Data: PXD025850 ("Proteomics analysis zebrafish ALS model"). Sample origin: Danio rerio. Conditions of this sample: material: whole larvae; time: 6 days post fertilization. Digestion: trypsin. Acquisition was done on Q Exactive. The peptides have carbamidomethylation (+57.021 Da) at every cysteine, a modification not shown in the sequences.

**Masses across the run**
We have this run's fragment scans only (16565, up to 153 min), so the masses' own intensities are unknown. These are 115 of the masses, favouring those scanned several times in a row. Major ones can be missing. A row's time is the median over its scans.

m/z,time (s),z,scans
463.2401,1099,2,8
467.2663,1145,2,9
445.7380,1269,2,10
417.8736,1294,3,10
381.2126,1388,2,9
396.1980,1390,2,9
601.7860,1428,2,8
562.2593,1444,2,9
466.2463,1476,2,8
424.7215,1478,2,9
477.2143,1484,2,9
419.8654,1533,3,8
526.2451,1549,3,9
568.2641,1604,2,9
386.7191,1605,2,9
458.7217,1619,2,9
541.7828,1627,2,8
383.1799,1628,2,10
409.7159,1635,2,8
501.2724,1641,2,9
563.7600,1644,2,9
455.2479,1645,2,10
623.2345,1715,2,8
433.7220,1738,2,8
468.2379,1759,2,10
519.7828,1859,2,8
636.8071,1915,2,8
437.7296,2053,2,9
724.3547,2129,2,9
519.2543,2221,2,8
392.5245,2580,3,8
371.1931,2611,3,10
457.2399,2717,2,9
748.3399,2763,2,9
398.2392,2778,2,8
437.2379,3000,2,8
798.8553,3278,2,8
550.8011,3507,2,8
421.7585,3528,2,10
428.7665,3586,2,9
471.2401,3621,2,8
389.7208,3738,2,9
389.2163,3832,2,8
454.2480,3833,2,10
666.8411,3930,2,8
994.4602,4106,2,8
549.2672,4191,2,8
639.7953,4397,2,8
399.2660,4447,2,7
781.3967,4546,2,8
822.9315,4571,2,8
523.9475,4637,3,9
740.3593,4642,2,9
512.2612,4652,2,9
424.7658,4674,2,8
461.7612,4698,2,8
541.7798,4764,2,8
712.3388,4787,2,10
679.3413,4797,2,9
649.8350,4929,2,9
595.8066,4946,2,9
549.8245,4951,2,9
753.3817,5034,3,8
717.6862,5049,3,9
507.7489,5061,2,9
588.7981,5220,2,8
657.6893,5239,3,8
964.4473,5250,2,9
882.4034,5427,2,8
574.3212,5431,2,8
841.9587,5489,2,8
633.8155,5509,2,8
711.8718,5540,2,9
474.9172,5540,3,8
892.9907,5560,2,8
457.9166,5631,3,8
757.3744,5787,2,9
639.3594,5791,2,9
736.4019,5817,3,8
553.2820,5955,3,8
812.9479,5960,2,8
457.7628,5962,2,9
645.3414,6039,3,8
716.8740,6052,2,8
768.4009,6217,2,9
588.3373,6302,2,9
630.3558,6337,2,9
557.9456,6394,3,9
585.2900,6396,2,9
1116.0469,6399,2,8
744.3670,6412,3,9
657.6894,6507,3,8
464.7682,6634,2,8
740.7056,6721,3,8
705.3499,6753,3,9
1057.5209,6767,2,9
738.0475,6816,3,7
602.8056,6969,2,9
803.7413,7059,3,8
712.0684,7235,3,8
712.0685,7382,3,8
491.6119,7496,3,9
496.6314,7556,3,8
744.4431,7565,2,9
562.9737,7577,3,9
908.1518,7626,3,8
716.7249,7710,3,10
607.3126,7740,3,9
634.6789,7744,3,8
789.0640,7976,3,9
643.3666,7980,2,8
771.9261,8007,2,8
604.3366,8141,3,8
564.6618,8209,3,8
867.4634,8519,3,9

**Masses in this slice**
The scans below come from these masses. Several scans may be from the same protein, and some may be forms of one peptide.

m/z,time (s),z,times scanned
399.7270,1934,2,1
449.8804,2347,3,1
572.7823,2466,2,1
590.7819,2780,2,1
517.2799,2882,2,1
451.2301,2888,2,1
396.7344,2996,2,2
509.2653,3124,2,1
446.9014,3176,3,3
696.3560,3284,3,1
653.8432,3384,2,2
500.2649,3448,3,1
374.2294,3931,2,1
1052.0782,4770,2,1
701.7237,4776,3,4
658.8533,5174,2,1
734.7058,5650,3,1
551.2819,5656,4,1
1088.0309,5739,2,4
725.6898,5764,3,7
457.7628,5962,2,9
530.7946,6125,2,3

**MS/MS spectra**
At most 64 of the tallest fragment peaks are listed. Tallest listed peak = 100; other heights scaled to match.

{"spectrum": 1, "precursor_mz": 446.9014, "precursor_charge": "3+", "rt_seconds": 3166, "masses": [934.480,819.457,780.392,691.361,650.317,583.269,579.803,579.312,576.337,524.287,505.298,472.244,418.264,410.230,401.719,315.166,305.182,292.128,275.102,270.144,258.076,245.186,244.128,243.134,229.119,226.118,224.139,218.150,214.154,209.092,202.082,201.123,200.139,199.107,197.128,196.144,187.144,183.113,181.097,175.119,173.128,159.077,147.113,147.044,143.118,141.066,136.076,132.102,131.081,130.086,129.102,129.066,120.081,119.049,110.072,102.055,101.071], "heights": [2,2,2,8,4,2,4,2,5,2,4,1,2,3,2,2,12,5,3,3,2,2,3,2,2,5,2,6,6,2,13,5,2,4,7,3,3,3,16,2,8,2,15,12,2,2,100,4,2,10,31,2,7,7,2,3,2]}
First choice: YQLDKDASISAK (fair); else YQLDKDASLSAK (speculative)
The I/L forms fit the peaks equally well.
Source protein: Non-selective voltage-gated ion channel VDAC2 (vdac2, Q8AWD0)
Fragments explained for the leading candidate: 136.076 is imm. Y; 129.102 is y1-H2O; 147.113 is y1; 305.182 is y3; 130.086 is y1-NH3; 691.361 is y7; 218.150 is y2; 292.128 is b2; 576.337 is y6; 201.123 is y2-NH3; 505.298 is y5; 579.803 is y11-NH3++; 410.230 is y8++; 244.128 is int DK; 275.102 is b2-NH3; 418.264 is y4; 934.480 is y9; 200.139 is y2-H2O; 131.081 is int AS-CO; 579.312 is y11-H2O++; 315.166 is int KDA; 819.457 is y8; 524.287 is y10++; 159.077 is int AS; 401.719 is y8-NH3++; 101.071 is imm. Q; 141.066 is int AS-H2O; 229.119 is int LD

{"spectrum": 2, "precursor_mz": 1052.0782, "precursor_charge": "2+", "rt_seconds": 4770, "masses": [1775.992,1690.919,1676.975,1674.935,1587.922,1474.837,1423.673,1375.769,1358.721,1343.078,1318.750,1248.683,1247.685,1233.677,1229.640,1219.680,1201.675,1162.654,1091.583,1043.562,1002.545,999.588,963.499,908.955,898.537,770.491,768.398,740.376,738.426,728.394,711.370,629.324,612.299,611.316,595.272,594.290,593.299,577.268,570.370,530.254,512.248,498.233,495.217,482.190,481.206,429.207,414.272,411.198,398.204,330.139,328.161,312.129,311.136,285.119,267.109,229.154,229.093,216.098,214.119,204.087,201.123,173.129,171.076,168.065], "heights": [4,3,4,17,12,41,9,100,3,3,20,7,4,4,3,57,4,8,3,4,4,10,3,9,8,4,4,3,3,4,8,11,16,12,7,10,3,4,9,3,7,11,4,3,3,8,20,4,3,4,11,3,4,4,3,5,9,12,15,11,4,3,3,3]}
First choice: VNNTSLVGVGYTQSLRPGIK (firm)
Source protein: Non-selective voltage-gated ion channel VDAC2 (vdac2, Q8AWD0)
Peaks accounted for: 1375.769 is y13; 1219.680 is y11; 1474.837 is y14; 1318.750 is y12; 414.272 is y4; 1674.935 is y16; 612.299 is b6-NH3; 214.119 is b2; 1587.922 is y15; 216.098 is int NT; 611.316 is b6-H2O; 498.233 is b5-H2O; 629.324 is b6; 328.161 is b3; 999.588 is y9; 570.370 is y5; 229.093 is int NN; 1162.654 is y10; 711.370 is b7-NH3; 898.537 is y8; 429.207 is b4; 1201.675 is y11-H2O; 728.394 is b7; 411.198 is b4-H2O; 770.491 is y7; 330.139 is int NNT; 1002.545 is y19++; 311.136 is b3-NH3; 201.123 is int SL; 1043.562 is precursor-NH3++; 768.398 is b8-NH3; 1775.992 is y17; 312.129 is int NNT-H2O; 173.129 is int SL-CO

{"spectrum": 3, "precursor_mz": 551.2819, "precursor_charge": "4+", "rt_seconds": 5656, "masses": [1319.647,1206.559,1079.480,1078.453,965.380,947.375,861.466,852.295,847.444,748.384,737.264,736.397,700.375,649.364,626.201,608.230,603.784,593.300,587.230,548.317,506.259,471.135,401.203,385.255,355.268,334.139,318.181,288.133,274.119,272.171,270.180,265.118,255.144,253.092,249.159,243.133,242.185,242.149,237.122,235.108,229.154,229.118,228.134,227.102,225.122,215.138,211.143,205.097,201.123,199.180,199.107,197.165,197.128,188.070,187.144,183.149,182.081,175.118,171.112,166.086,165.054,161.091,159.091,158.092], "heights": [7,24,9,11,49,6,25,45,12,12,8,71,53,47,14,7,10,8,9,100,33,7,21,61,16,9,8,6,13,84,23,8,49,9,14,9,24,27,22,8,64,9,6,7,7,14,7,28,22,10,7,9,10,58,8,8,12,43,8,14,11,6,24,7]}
First choice: IKLPEHDEEDLFSTYIPR (firm)
Source protein: Amine oxidase (aoc1, A0JMP5)
Peaks accounted for: 548.317 is y4; 272.171 is y2; 736.397 is y6; 385.255 is y3; 255.144 is y2-NH3; 649.364 is y5; 175.118 is y1; 242.185 is b2; 1206.559 is b10; 355.268 is b3; 603.784 is b10++; 158.092 is y1-NH3; 1319.647 is b11; 608.230 is int PEHDE

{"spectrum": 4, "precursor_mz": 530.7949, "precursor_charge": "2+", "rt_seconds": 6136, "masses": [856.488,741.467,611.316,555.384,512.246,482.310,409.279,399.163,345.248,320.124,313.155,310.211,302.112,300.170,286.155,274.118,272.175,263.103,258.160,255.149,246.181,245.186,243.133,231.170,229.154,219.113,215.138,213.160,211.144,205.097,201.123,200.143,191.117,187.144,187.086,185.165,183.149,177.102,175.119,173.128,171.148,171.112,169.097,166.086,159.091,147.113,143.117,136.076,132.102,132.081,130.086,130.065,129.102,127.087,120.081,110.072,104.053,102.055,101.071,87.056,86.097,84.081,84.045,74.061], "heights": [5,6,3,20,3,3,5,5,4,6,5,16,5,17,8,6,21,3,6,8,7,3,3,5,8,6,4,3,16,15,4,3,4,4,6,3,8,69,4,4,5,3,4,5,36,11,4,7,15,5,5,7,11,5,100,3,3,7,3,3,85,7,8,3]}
First choice: GFDWPLVVK (firm)
Source protein: Beta-glucuronidase (gusb, F1QGS9)
Peaks accounted for: 120.081 is imm. F; 86.097 is imm. L/I; 177.102 is a2; 159.091 is imm. W; 555.384 is y5; 310.211 is int PLV; 211.144 is int PL; 205.097 is b2; 147.113 is y1; 129.102 is y1-H2O; 229.154 is y2-NH3; 183.149 is int PL-CO; 246.181 is y2; 84.081 is imm. K-NH3; 320.124 is b3; 187.086 is b2-H2O; 741.467 is y6; 130.086 is y1-NH3; 302.112 is b3-H2O; 399.163 is int DWP; 409.279 is int PLVV; 856.488 is y7; 345.248 is y3; 213.160 is int LV; 185.165 is int LV-CO; 263.103 is int FD; 512.246 is int DWPL

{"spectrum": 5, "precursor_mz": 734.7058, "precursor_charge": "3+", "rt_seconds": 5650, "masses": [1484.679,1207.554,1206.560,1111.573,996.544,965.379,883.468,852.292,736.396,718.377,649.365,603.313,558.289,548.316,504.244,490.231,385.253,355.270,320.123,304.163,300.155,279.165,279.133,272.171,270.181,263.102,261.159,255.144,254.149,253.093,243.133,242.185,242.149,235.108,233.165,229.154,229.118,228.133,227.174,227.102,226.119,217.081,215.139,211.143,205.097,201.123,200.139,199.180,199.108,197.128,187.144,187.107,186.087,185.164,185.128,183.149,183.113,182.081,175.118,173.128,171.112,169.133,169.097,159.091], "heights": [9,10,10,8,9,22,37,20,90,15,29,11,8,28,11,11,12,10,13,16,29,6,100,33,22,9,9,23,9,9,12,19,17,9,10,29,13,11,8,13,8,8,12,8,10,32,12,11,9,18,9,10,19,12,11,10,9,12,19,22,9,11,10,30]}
The same neutral mass as scan 3, at another charge and at about the same time. Recurring here: that scan's b3, b10, y1, y2, y3, y4, y5 and y6.
First choice: IKLPEHDEEDLFSTYIPR (firm)
Source protein: Amine oxidase (aoc1, A0JMP5)
Peaks accounted for: 736.396 is y6; 883.468 is y7; 272.171 is y2; 649.365 is y5; 548.316 is y4; 255.144 is y2-NH3; 175.118 is y1; 242.185 is b2; 385.253 is y3; 169.133 is b3-H2O++; 1207.554 is b10 M+1; 355.270 is b3; 1206.560 is b10; 996.544 is y8; 1484.679 is y12; 1111.573 is y9

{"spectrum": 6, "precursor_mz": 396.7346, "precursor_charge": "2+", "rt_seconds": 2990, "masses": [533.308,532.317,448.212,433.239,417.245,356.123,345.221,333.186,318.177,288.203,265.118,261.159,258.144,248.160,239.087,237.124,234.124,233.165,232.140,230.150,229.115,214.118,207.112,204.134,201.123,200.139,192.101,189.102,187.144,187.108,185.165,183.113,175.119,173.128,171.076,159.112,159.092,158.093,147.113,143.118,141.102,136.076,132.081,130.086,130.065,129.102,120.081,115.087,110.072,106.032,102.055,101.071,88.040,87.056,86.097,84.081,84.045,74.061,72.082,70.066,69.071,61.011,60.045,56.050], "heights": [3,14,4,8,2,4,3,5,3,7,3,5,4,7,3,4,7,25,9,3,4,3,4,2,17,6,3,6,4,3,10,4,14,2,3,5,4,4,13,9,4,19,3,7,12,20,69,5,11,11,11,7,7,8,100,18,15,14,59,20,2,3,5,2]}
First choice: FIVGGATK (good)
Source protein: calpain-2 (capn2b, Q504F5)
Peaks accounted for: 86.097 is imm. L/I; 120.081 is imm. F; 72.082 is imm. V; 233.165 is a2; 129.102 is y1-H2O; 84.081 is imm. K-NH3; 74.061 is imm. T; 147.113 is y1; 433.239 is y5; 248.160 is y2; 130.086 is y1-NH3; 261.159 is b2; 258.144 is y6-NH3++; 230.150 is y2-H2O; 214.118 is int VGG; 417.245 is b4

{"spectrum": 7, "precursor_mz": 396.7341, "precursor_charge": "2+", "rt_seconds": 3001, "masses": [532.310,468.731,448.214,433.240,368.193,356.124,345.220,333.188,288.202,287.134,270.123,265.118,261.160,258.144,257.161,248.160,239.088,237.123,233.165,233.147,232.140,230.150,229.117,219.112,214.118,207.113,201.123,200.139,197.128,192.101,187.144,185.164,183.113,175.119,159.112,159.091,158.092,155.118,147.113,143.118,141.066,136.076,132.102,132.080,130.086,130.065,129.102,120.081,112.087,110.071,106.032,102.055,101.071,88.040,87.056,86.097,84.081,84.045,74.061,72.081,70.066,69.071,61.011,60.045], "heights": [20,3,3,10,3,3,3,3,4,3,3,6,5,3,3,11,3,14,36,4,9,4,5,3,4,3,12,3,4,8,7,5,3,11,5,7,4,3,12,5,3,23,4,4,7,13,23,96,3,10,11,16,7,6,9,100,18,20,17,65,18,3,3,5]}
Same precursor as scan 6 and at about the same time. The peaks in common include scan 6's b2, y1, y2 and y5.
First choice: FIVGGATK (good)
Source protein: calpain-2 (capn2b, Q504F5)
Peaks accounted for: 86.097 is imm. L/I; 120.081 is imm. F; 72.081 is imm. V; 233.165 is a2; 129.102 is y1-H2O; 532.310 is y6; 84.081 is imm. K-NH3; 74.061 is imm. T; 147.113 is y1; 248.160 is y2; 433.240 is y5; 130.086 is y1-NH3; 261.160 is b2; 230.150 is y2-H2O; 214.118 is int VGG; 287.134 is int GGAT; 258.144 is y6-NH3++

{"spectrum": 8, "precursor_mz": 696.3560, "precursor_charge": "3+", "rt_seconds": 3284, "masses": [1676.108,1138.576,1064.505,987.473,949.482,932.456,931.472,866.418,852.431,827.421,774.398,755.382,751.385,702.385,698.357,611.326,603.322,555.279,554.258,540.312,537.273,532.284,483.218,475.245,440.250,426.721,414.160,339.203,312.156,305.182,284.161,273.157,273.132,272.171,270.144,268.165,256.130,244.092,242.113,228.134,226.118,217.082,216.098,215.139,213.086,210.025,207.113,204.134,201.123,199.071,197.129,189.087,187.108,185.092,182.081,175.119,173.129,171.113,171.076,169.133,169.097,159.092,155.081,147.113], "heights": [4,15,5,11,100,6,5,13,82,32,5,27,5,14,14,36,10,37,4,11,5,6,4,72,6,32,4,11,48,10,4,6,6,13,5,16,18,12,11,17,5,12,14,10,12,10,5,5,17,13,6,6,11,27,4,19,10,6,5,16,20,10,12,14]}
First choice: DGPVLLPCPVRSYHASYR (tentative)
Source protein: Uncharacterized protein isoform X1 (si:ch211-113g11.6, A0AC58HGW0), if the peptide is right
Peaks accounted for: 949.482 is b9; 852.431 is b8; 175.119 is y1; 1138.576 is y9; 242.113 is a3; 603.322 is int PVRSY; 931.472 is b9-H2O

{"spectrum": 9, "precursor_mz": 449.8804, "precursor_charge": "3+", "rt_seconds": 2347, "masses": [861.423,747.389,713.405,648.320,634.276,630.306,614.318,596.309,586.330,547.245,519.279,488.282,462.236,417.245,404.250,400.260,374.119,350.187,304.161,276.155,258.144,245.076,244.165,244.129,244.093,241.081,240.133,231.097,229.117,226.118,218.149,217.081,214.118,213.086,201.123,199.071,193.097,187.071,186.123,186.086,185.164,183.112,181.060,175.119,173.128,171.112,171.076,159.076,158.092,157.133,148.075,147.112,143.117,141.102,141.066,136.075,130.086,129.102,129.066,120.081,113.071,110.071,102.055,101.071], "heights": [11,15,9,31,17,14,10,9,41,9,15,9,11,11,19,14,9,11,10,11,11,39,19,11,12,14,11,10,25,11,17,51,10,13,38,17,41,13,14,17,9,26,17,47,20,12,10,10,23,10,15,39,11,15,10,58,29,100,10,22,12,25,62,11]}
First choice: LDEENVEDKEK (firm)
Source protein: calpain-2 (capn2b, Q504F5)
Peaks accounted for: 129.102 is y1-H2O; 102.055 is imm. E; 147.112 is y1; 201.123 is a2; 648.320 is y5; 130.086 is y1-NH3; 229.117 is b2; 404.250 is y3; 519.279 is y4; 747.389 is y6; 630.306 is y5-H2O; 258.144 is y2-H2O; 861.423 is y7; 276.155 is y2; 374.119 is int DEE

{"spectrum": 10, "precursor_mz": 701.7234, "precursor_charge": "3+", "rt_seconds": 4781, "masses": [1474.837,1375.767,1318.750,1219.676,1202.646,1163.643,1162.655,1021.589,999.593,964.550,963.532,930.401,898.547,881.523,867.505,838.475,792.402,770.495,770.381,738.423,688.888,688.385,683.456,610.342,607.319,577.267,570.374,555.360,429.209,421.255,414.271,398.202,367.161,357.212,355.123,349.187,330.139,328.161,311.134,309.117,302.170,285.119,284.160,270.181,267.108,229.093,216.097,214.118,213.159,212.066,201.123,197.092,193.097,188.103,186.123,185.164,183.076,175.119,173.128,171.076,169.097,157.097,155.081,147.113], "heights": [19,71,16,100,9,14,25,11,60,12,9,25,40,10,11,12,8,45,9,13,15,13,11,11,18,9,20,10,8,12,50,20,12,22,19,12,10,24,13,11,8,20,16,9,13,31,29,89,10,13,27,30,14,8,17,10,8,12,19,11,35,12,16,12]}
Same neutral mass as scan 2, in a different charge state and at about the same time. The peaks in common include scan 2's y5, y8, y9, y10, y11, y12, y13 and y14.
First choice: VNNTSLVGVGYTQSLRPGIK (firm)
Source protein: Non-selective voltage-gated ion channel VDAC2 (vdac2, Q8AWD0)
Peaks accounted for: 1219.676 is y11; 214.118 is b2; 1375.767 is y13; 999.593 is y9; 414.271 is y4; 898.547 is y8; 229.093 is int NN; 197.092 is b2-NH3; 216.097 is int NT; 201.123 is int SL; 1162.655 is y10; 328.161 is b3; 357.212 is int SLVG; 570.374 is y5; 1474.837 is y14; 173.128 is int SL-CO; 186.123 is a2; 1318.750 is y12; 284.160 is int TSL-H2O; 155.081 is int PG; 688.888 is y13++ M+1; 311.134 is b3-NH3; 688.385 is y13++; 147.113 is y1; 157.097 is int VG; 610.342 is y11++; 683.456 is y6; 185.164 is int LV-CO; 881.523 is y8-NH3; 330.139 is int NNT; 213.159 is int LV; 270.181 is int LVG; 1202.646 is y11-NH3; 429.209 is b4; 188.103 is int NT-CO; 302.170 is int TSL

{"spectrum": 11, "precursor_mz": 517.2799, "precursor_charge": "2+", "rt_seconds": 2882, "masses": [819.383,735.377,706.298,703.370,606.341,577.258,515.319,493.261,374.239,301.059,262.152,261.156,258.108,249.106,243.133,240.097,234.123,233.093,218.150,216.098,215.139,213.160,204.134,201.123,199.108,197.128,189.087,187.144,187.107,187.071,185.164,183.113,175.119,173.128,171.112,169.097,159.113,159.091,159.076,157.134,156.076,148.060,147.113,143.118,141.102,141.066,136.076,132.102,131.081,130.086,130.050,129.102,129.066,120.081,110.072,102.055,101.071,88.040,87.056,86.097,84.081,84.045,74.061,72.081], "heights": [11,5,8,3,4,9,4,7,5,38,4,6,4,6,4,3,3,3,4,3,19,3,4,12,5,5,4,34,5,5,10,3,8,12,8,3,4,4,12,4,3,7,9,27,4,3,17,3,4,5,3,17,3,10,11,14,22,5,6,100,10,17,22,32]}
First choice: GLQEISSTAK (firm)
Source protein: Dihydrolipoamide acetyltransferase component of pyruvate dehydrogenase complex (pdhx, F1R0J8)
Peaks accounted for: 86.097 is imm. L/I; 143.118 is a2; 74.061 is imm. T; 101.071 is imm. Q; 129.102 is y1-H2O; 84.045 is imm. E-H2O; 102.055 is imm. E; 201.123 is y2-NH3; 84.081 is imm. K-NH3; 147.113 is y1; 171.112 is b2; 493.261 is y5; 130.086 is y1-NH3; 735.377 is y7; 606.341 is y6; 218.150 is y2

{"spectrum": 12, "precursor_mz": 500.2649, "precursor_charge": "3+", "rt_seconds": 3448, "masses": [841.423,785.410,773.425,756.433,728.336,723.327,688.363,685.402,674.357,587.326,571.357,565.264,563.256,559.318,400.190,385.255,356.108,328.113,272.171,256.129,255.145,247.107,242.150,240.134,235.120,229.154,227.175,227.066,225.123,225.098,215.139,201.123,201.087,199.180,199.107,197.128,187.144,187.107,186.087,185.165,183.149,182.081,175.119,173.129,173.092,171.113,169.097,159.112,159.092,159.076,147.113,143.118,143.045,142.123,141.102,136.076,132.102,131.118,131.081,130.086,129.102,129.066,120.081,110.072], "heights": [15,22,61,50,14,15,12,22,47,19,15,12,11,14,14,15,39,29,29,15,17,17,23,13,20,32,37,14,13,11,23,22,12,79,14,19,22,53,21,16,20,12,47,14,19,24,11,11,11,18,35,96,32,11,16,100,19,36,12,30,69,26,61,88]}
First choice: IQYNSHANSVLPR (firm)
Source protein: Amine oxidase (aoc1, A0JMP5)
Peaks accounted for: 136.076 is imm. Y; 110.072 is imm. H; 756.433 is y7; 175.119 is y1; 272.171 is y2; 242.150 is b2; 685.402 is y6; 255.145 is y2-NH3; 385.255 is y3; 571.357 is y5; 225.123 is b2-NH3

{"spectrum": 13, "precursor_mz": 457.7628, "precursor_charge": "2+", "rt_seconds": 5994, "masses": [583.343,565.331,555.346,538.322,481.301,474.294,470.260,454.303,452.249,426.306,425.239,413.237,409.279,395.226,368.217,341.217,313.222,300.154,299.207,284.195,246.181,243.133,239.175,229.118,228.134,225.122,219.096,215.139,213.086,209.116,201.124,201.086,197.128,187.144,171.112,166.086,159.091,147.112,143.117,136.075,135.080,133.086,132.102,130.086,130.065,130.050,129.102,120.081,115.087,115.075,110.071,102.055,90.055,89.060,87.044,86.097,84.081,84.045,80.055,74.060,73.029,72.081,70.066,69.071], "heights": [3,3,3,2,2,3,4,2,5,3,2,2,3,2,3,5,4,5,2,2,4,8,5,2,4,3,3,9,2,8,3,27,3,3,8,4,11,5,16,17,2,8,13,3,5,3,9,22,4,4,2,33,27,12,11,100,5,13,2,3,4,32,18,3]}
First choice: LGLGLELEA (firm)
Source protein: Non-selective voltage-gated ion channel VDAC2 (vdac2, Q8AWD0)
Peaks accounted for: 86.097 is imm. L/I; 102.055 is imm. E; 90.055 is y1; 201.086 is y2-H2O; 143.117 is a2; 84.045 is imm. E-H2O; 171.112 is b2; 341.217 is b4; 300.154 is int GLE; 313.222 is a4; 228.134 is int GLG; 583.343 is b6; 555.346 is a6; 426.306 is a5; 219.096 is y2; 565.331 is b6-H2O; 284.195 is b3; 413.237 is int LGLE; 454.303 is b5

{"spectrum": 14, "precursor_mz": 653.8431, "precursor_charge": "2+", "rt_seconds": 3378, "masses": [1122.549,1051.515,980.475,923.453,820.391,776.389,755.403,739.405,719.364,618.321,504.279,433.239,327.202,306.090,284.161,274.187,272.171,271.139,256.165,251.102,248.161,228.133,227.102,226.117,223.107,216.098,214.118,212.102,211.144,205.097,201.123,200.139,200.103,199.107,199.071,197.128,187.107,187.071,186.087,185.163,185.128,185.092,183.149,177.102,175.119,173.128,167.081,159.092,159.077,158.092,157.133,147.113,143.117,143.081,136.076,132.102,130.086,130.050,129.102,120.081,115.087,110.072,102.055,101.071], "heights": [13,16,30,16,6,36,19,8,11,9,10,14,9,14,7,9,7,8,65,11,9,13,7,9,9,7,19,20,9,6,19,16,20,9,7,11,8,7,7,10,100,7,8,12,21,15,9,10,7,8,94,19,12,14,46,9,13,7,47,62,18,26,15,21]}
First choice: ALAAGFGTNANATK (firm)
Source protein: calpain-2 (capn2b, Q504F5)
Peaks accounted for: 185.128 is b2; 157.133 is a2; 256.165 is b3; 120.081 is imm. F; 129.102 is y1-H2O; 776.389 is y8; 980.475 is y10; 200.103 is int AAG; 147.113 is y1; 115.087 is int AA-CO; 923.453 is y9; 1051.515 is y11; 433.239 is y4; 143.081 is int AA; 1122.549 is y12; 130.086 is y1-NH3; 177.102 is int GF-CO; 719.364 is y7; 504.279 is y5; 327.202 is b4; 618.321 is y6; 248.161 is y2; 158.092 is int NA-CO; 216.098 is int TN; 186.087 is int NA; 159.077 is int GT; 205.097 is int GF

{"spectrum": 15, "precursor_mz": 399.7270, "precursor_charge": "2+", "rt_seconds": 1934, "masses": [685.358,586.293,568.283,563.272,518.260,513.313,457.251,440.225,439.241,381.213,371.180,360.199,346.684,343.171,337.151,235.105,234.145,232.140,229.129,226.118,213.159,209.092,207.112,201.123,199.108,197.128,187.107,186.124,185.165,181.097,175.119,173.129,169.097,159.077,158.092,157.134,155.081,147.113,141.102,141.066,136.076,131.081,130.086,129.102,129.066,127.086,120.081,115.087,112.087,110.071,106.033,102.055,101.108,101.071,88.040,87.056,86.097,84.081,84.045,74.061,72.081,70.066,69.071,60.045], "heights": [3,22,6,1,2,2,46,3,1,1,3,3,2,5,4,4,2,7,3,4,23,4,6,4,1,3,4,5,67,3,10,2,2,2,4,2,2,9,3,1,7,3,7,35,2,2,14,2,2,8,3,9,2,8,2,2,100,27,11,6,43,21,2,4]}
First choice: LVEPQGR (firm)
Source protein: Amine oxidase (aoc1, A0JMP5)
Peaks accounted for: 86.097 is imm. L/I; 185.165 is a2; 457.251 is y4; 72.081 is imm. V; 213.159 is b2; 586.293 is y5; 70.066 is imm. P; 84.045 is imm. E-H2O; 175.119 is y1; 102.055 is imm. E; 101.071 is imm. Q; 232.140 is y2; 568.283 is y5-H2O; 343.171 is y3-NH3; 226.118 is int PQ; 158.092 is y1-NH3; 440.225 is y4-NH3; 360.199 is y3; 229.129 is y4++; 685.358 is y6; 112.087 is imm. R-NH3; 439.241 is y4-H2O

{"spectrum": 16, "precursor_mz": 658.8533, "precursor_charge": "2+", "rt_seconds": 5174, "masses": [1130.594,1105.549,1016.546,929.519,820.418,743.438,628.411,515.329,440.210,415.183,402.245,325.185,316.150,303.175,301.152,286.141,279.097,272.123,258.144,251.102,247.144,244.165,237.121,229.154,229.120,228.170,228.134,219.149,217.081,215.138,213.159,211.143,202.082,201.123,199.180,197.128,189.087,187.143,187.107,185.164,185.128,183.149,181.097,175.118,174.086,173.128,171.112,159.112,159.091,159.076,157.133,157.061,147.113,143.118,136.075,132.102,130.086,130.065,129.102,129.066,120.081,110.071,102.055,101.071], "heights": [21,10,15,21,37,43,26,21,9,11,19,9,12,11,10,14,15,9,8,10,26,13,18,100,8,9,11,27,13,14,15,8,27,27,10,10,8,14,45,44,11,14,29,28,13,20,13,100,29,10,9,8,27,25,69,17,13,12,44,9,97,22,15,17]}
First choice: SVNSWDIIVQR (firm)
Source protein: Eukaryotic translation initiation factor 3 subunit D (eif3d, Q6TH15)
Peaks accounted for: 159.112 is a2; 187.107 is b2; 743.438 is y6; 159.091 is imm. W; 175.118 is y1; 628.411 is y5; 929.519 is y7; 515.329 is y4; 1130.594 is y9; 402.245 is y3; 101.071 is imm. Q; 1016.546 is y8; 303.175 is y2; 301.152 is b3

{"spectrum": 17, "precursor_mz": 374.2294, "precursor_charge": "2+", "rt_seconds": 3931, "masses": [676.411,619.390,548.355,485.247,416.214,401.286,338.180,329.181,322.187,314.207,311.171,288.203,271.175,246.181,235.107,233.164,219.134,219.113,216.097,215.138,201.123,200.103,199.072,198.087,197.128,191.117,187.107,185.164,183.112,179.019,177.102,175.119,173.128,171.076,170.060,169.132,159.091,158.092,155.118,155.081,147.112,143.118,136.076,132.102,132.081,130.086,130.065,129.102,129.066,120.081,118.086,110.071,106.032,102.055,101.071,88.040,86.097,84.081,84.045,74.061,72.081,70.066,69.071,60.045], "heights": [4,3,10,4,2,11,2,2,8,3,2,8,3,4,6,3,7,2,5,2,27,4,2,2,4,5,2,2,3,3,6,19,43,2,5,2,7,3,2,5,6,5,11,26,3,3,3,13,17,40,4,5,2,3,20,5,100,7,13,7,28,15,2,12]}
First choice: AGAFILR (good)
Source protein: Beta-glucuronidase (gusb, F1QGS9)
Peaks accounted for: 86.097 is imm. L/I; 120.081 is imm. F; 101.071 is a2; 175.119 is y1; 129.066 is b2; 401.286 is y3; 548.355 is y4; 288.203 is y2; 191.117 is int AF-CO; 676.411 is y6; 200.103 is b3; 271.175 is y2-NH3; 619.390 is y5; 158.092 is y1-NH3; 219.113 is int AF

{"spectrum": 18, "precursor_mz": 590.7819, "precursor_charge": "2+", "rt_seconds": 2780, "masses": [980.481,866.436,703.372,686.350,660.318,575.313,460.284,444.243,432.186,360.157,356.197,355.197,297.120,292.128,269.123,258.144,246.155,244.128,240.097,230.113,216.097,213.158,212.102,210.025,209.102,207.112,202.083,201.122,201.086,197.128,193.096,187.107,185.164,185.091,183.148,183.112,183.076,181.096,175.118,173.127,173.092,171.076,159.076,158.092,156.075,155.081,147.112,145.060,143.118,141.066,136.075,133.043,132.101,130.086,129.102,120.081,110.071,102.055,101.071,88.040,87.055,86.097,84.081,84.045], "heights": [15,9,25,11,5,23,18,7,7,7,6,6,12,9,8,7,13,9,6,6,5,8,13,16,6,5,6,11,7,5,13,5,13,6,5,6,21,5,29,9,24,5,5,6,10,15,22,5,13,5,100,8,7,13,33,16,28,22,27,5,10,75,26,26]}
First choice: EAGGYQDTIAR (firm)
Source protein: Desmin (desma, F1R8W3)
Peaks accounted for: 136.075 is imm. Y; 86.097 is imm. L/I; 175.118 is y1; 101.071 is imm. Q; 84.045 is imm. E-H2O; 703.372 is y6; 173.092 is a2; 575.313 is y5; 102.055 is a1; 183.076 is b2-H2O; 460.284 is y4; 980.481 is y9; 246.155 is y2; 297.120 is b4-H2O; 686.350 is y6-NH3; 866.436 is y7; 292.128 is int YQ; 201.086 is b2; 240.097 is b3-H2O; 158.092 is y1-NH3; 230.113 is a3; 88.040 is imm. D

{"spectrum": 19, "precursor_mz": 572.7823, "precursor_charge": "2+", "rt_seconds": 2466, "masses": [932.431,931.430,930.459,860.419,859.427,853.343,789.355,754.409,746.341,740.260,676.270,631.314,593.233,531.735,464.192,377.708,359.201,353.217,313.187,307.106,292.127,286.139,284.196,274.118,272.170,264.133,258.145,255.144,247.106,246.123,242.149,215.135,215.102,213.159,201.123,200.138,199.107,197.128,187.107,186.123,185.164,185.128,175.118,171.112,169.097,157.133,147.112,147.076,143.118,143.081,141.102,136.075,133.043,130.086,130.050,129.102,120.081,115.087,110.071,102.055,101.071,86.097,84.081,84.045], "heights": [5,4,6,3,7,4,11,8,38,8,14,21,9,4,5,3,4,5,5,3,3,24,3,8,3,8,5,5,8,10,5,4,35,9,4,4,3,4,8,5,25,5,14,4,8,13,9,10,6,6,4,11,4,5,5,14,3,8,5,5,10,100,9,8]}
First choice: VDAIDGGGTSPR (firm)
Source protein: Collagen alpha-1(XVII) chain (col17a1a, A0A8M2B6Z2)
Peaks accounted for: 86.097 is imm. L/I; 746.341 is y8; 215.102 is b2; 286.139 is b3; 631.314 is y7; 175.118 is y1; 157.133 is int AI-CO; 187.107 is a2; 859.427 is y9; 930.459 is y10; 258.145 is a3; 255.144 is y2-NH3; 185.128 is int AI; 359.201 is y3; 272.170 is y2

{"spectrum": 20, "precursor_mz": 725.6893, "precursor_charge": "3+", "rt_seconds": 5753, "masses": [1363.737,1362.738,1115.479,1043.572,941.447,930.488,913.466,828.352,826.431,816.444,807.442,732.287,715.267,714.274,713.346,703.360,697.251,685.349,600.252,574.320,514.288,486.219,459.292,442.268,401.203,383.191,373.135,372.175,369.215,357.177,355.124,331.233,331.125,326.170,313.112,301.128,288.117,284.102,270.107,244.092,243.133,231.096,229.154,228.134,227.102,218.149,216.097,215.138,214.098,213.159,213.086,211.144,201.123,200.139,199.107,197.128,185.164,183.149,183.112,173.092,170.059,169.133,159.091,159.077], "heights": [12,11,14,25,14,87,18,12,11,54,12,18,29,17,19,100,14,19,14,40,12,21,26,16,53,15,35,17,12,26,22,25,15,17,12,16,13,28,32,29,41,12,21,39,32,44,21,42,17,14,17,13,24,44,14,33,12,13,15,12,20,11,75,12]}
First choice: WNTDNTLGTEINIEDQIAK (firm)
Source protein: Non-selective voltage-gated ion channel VDAC2 (vdac2, Q8AWD0)
Peaks accounted for: 703.360 is y6; 930.488 is y8; 159.091 is imm. W; 816.444 is y7; 401.203 is int LGTE; 200.139 is y2-H2O; 218.149 is y2; 215.138 is int TL; 243.133 is int EI; 574.320 is y5; 228.134 is int IN; 373.135 is int EDQ; 197.128 is int TL-H2O; 270.107 is int GTE-H2O; 715.267 is b6-NH3; 244.092 is int DQ; 284.102 is b2-NH3; 357.177 is int EIN; 459.292 is y4; 1043.572 is y9; 331.233 is y3; 201.123 is y2-NH3; 355.124 is int EDQ-H2O; 216.097 is int NT; 486.219 is int IEDQ; 685.349 is y6-H2O; 732.287 is b6; 913.466 is y8-NH3; 213.086 is int TE-H2O; 442.268 is y4-NH3; 301.128 is b2; 331.125 is int NTD; 288.117 is int GTE; 159.077 is int GT; 313.112 is int NTD-H2O; 231.096 is int TE; 828.352 is b7-NH3

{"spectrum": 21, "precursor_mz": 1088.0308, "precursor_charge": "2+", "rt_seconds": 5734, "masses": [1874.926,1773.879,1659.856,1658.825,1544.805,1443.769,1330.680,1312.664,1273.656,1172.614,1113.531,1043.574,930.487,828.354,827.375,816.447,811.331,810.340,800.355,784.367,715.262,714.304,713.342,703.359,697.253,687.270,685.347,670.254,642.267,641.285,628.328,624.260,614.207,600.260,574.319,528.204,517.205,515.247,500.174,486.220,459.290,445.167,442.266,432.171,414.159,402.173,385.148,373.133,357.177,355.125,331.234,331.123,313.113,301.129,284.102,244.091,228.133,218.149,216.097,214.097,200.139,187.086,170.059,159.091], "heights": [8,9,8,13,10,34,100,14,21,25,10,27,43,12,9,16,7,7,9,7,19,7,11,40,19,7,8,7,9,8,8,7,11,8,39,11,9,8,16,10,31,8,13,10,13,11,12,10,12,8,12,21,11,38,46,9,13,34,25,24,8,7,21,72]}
The same neutral mass as scan 20, in a different charge state and at about the same time. Recurring here: that scan's y2, y3, y4, y5, y6, y7, y8 and y9.
First choice: WNTDNTLGTEINIEDQIAK (firm)
Source protein: Non-selective voltage-gated ion channel VDAC2 (vdac2, Q8AWD0)
Peaks accounted for: 1330.680 is y12; 159.091 is imm. W; 284.102 is b2-NH3; 930.487 is y8; 703.359 is y6; 574.319 is y5; 301.129 is b2; 1443.769 is y13; 218.149 is y2; 459.290 is y4; 1043.574 is y9; 216.097 is int NT; 1172.614 is y10; 1273.656 is y11; 331.123 is int NTD; 715.262 is b6-NH3; 816.447 is y7; 500.174 is b4-NH3; 1312.664 is y12-H2O; 442.266 is y4-NH3; 228.133 is int IN; 357.177 is int EIN; 331.234 is y3; 385.148 is b3-NH3; 828.354 is b7-NH3; 313.113 is int NTD-H2O; 402.173 is b3; 373.133 is int EDQ; 432.171 is int TDNT; 1544.805 is y14; 486.220 is int IEDQ; 517.205 is b4; 1773.879 is y16; 827.375 is b7-H2O; 244.091 is int DQ; 628.328 is y11-H2O++; 200.139 is y2-H2O; 685.347 is y6-H2O; 445.167 is int NTDN; 1874.926 is y17; 355.125 is int EDQ-H2O

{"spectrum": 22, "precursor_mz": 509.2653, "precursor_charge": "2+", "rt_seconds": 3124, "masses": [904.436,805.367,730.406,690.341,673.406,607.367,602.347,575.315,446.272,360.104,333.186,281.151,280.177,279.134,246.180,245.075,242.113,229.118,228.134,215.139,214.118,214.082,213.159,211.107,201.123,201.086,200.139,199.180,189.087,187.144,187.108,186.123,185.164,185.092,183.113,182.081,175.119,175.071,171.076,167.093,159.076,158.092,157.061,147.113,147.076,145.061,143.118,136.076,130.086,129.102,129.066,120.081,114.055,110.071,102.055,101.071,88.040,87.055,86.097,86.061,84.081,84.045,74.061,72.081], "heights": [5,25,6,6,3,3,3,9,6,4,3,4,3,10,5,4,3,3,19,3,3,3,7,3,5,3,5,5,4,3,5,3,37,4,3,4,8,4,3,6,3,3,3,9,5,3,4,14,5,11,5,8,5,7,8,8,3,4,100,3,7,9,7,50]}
First choice: LVDDELASR (firm)
Source protein: Dihydrolipoamide acetyltransferase component of pyruvate dehydrogenase complex (pdhx, F1R0J8)
Peaks accounted for: 86.097 is imm. L/I; 72.081 is imm. V; 185.164 is a2; 805.367 is y7; 84.045 is imm. E-H2O; 575.315 is y5; 102.055 is imm. E; 175.119 is y1; 213.159 is b2; 690.341 is y6; 446.272 is y4; 904.436 is y8; 245.075 is int DE; 360.104 is int DDE; 333.186 is y3; 159.076 is int AS; 88.040 is imm. D; 158.092 is y1-NH3

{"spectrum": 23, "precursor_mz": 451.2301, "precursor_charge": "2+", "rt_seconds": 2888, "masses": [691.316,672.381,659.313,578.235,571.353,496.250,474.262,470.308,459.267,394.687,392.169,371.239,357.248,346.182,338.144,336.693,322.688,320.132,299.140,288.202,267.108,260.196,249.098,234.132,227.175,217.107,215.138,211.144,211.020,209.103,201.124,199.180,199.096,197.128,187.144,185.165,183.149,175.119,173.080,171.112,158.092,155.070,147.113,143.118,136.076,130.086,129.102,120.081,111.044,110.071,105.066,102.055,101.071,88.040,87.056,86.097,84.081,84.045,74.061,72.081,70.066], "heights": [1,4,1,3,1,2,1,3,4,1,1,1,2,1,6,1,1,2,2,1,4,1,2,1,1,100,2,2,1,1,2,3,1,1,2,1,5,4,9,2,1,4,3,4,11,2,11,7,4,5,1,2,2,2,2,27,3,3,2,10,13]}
First choice: LPLADCGR (firm)
Source protein: Uncharacterized protein isoform X1 (si:ch211-113g11.6, A0AC58HGW0)
Peaks accounted for: 86.097 is imm. L/I; 70.066 is imm. P; 183.149 is a2; 175.119 is y1; 578.235 is y5; 211.144 is b2; 88.040 is imm. D; 691.316 is y6; 394.687 is y7++; 158.092 is y1-NH3; 392.169 is y3

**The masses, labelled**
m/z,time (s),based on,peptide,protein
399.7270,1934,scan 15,LVEPQGR,aoc1
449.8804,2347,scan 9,LDEENVEDKEK,capn2b
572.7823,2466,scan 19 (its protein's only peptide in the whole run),VDAIDGGGTSPR,col17a1a (rests on one peptide)
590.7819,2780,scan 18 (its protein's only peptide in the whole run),EAGGYQDTIAR,desma (rests on one peptide)
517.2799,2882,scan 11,GLQEISSTAK,pdhx
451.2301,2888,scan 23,LPLADCGR,si:ch211-113g11.6
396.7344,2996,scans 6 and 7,FIVGGATK,capn2b
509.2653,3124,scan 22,LVDDELASR,pdhx
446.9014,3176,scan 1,YQLDKDASISAK (I or L uncertain),vdac2
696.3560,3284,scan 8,DGPVLLPCPVRSYHASYR (uncertain),"si:ch211-113g11.6, if the peptide is right"
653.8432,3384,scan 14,ALAAGFGTNANATK,capn2b
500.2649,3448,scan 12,IQYNSHANSVLPR,aoc1
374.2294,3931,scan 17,AGAFILR,gusb
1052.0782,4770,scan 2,VNNTSLVGVGYTQSLRPGIK,vdac2
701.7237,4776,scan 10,VNNTSLVGVGYTQSLRPGIK,vdac2
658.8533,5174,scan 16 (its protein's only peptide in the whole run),SVNSWDIIVQR,eif3d (rests on one peptide)
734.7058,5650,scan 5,IKLPEHDEEDLFSTYIPR,aoc1
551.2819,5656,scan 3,IKLPEHDEEDLFSTYIPR,aoc1
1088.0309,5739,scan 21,WNTDNTLGTEINIEDQIAK,vdac2
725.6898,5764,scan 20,WNTDNTLGTEINIEDQIAK,vdac2
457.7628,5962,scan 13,LGLGLELEA,vdac2
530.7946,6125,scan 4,GFDWPLVVK,gusb

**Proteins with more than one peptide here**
- Scans 1, 2, 10, 13, 20 and 21: 4 peptides of Non-selective voltage-gated ion channel VDAC2 (vdac2, Q8AWD0). These scans cover residues 75-93, 225-256 and 275-283 of its 283 residues.
- Scans 3, 5, 12 and 15: 3 peptides of Amine oxidase (aoc1, A0JMP5). These scans cover residues 260-277, 291-297 and 585-597 of its 742 residues.
- Scans 4 and 17: 2 peptides of Beta-glucuronidase (gusb, F1QGS9). These scans cover residues 359-367 and 616-622 of its 644 residues.
- Scans 6, 7, 9 and 14: 3 peptides of calpain-2 (capn2b, Q504F5). These scans cover residues 13-26, 87-94 and 389-399 of its 696 residues.
- Scans 11 and 22: 2 peptides of Dihydrolipoamide acetyltransferase component of pyruvate dehydrogenase complex (pdhx, F1R0J8). These scans cover residues 381-390 and 469-477 of its 496 residues.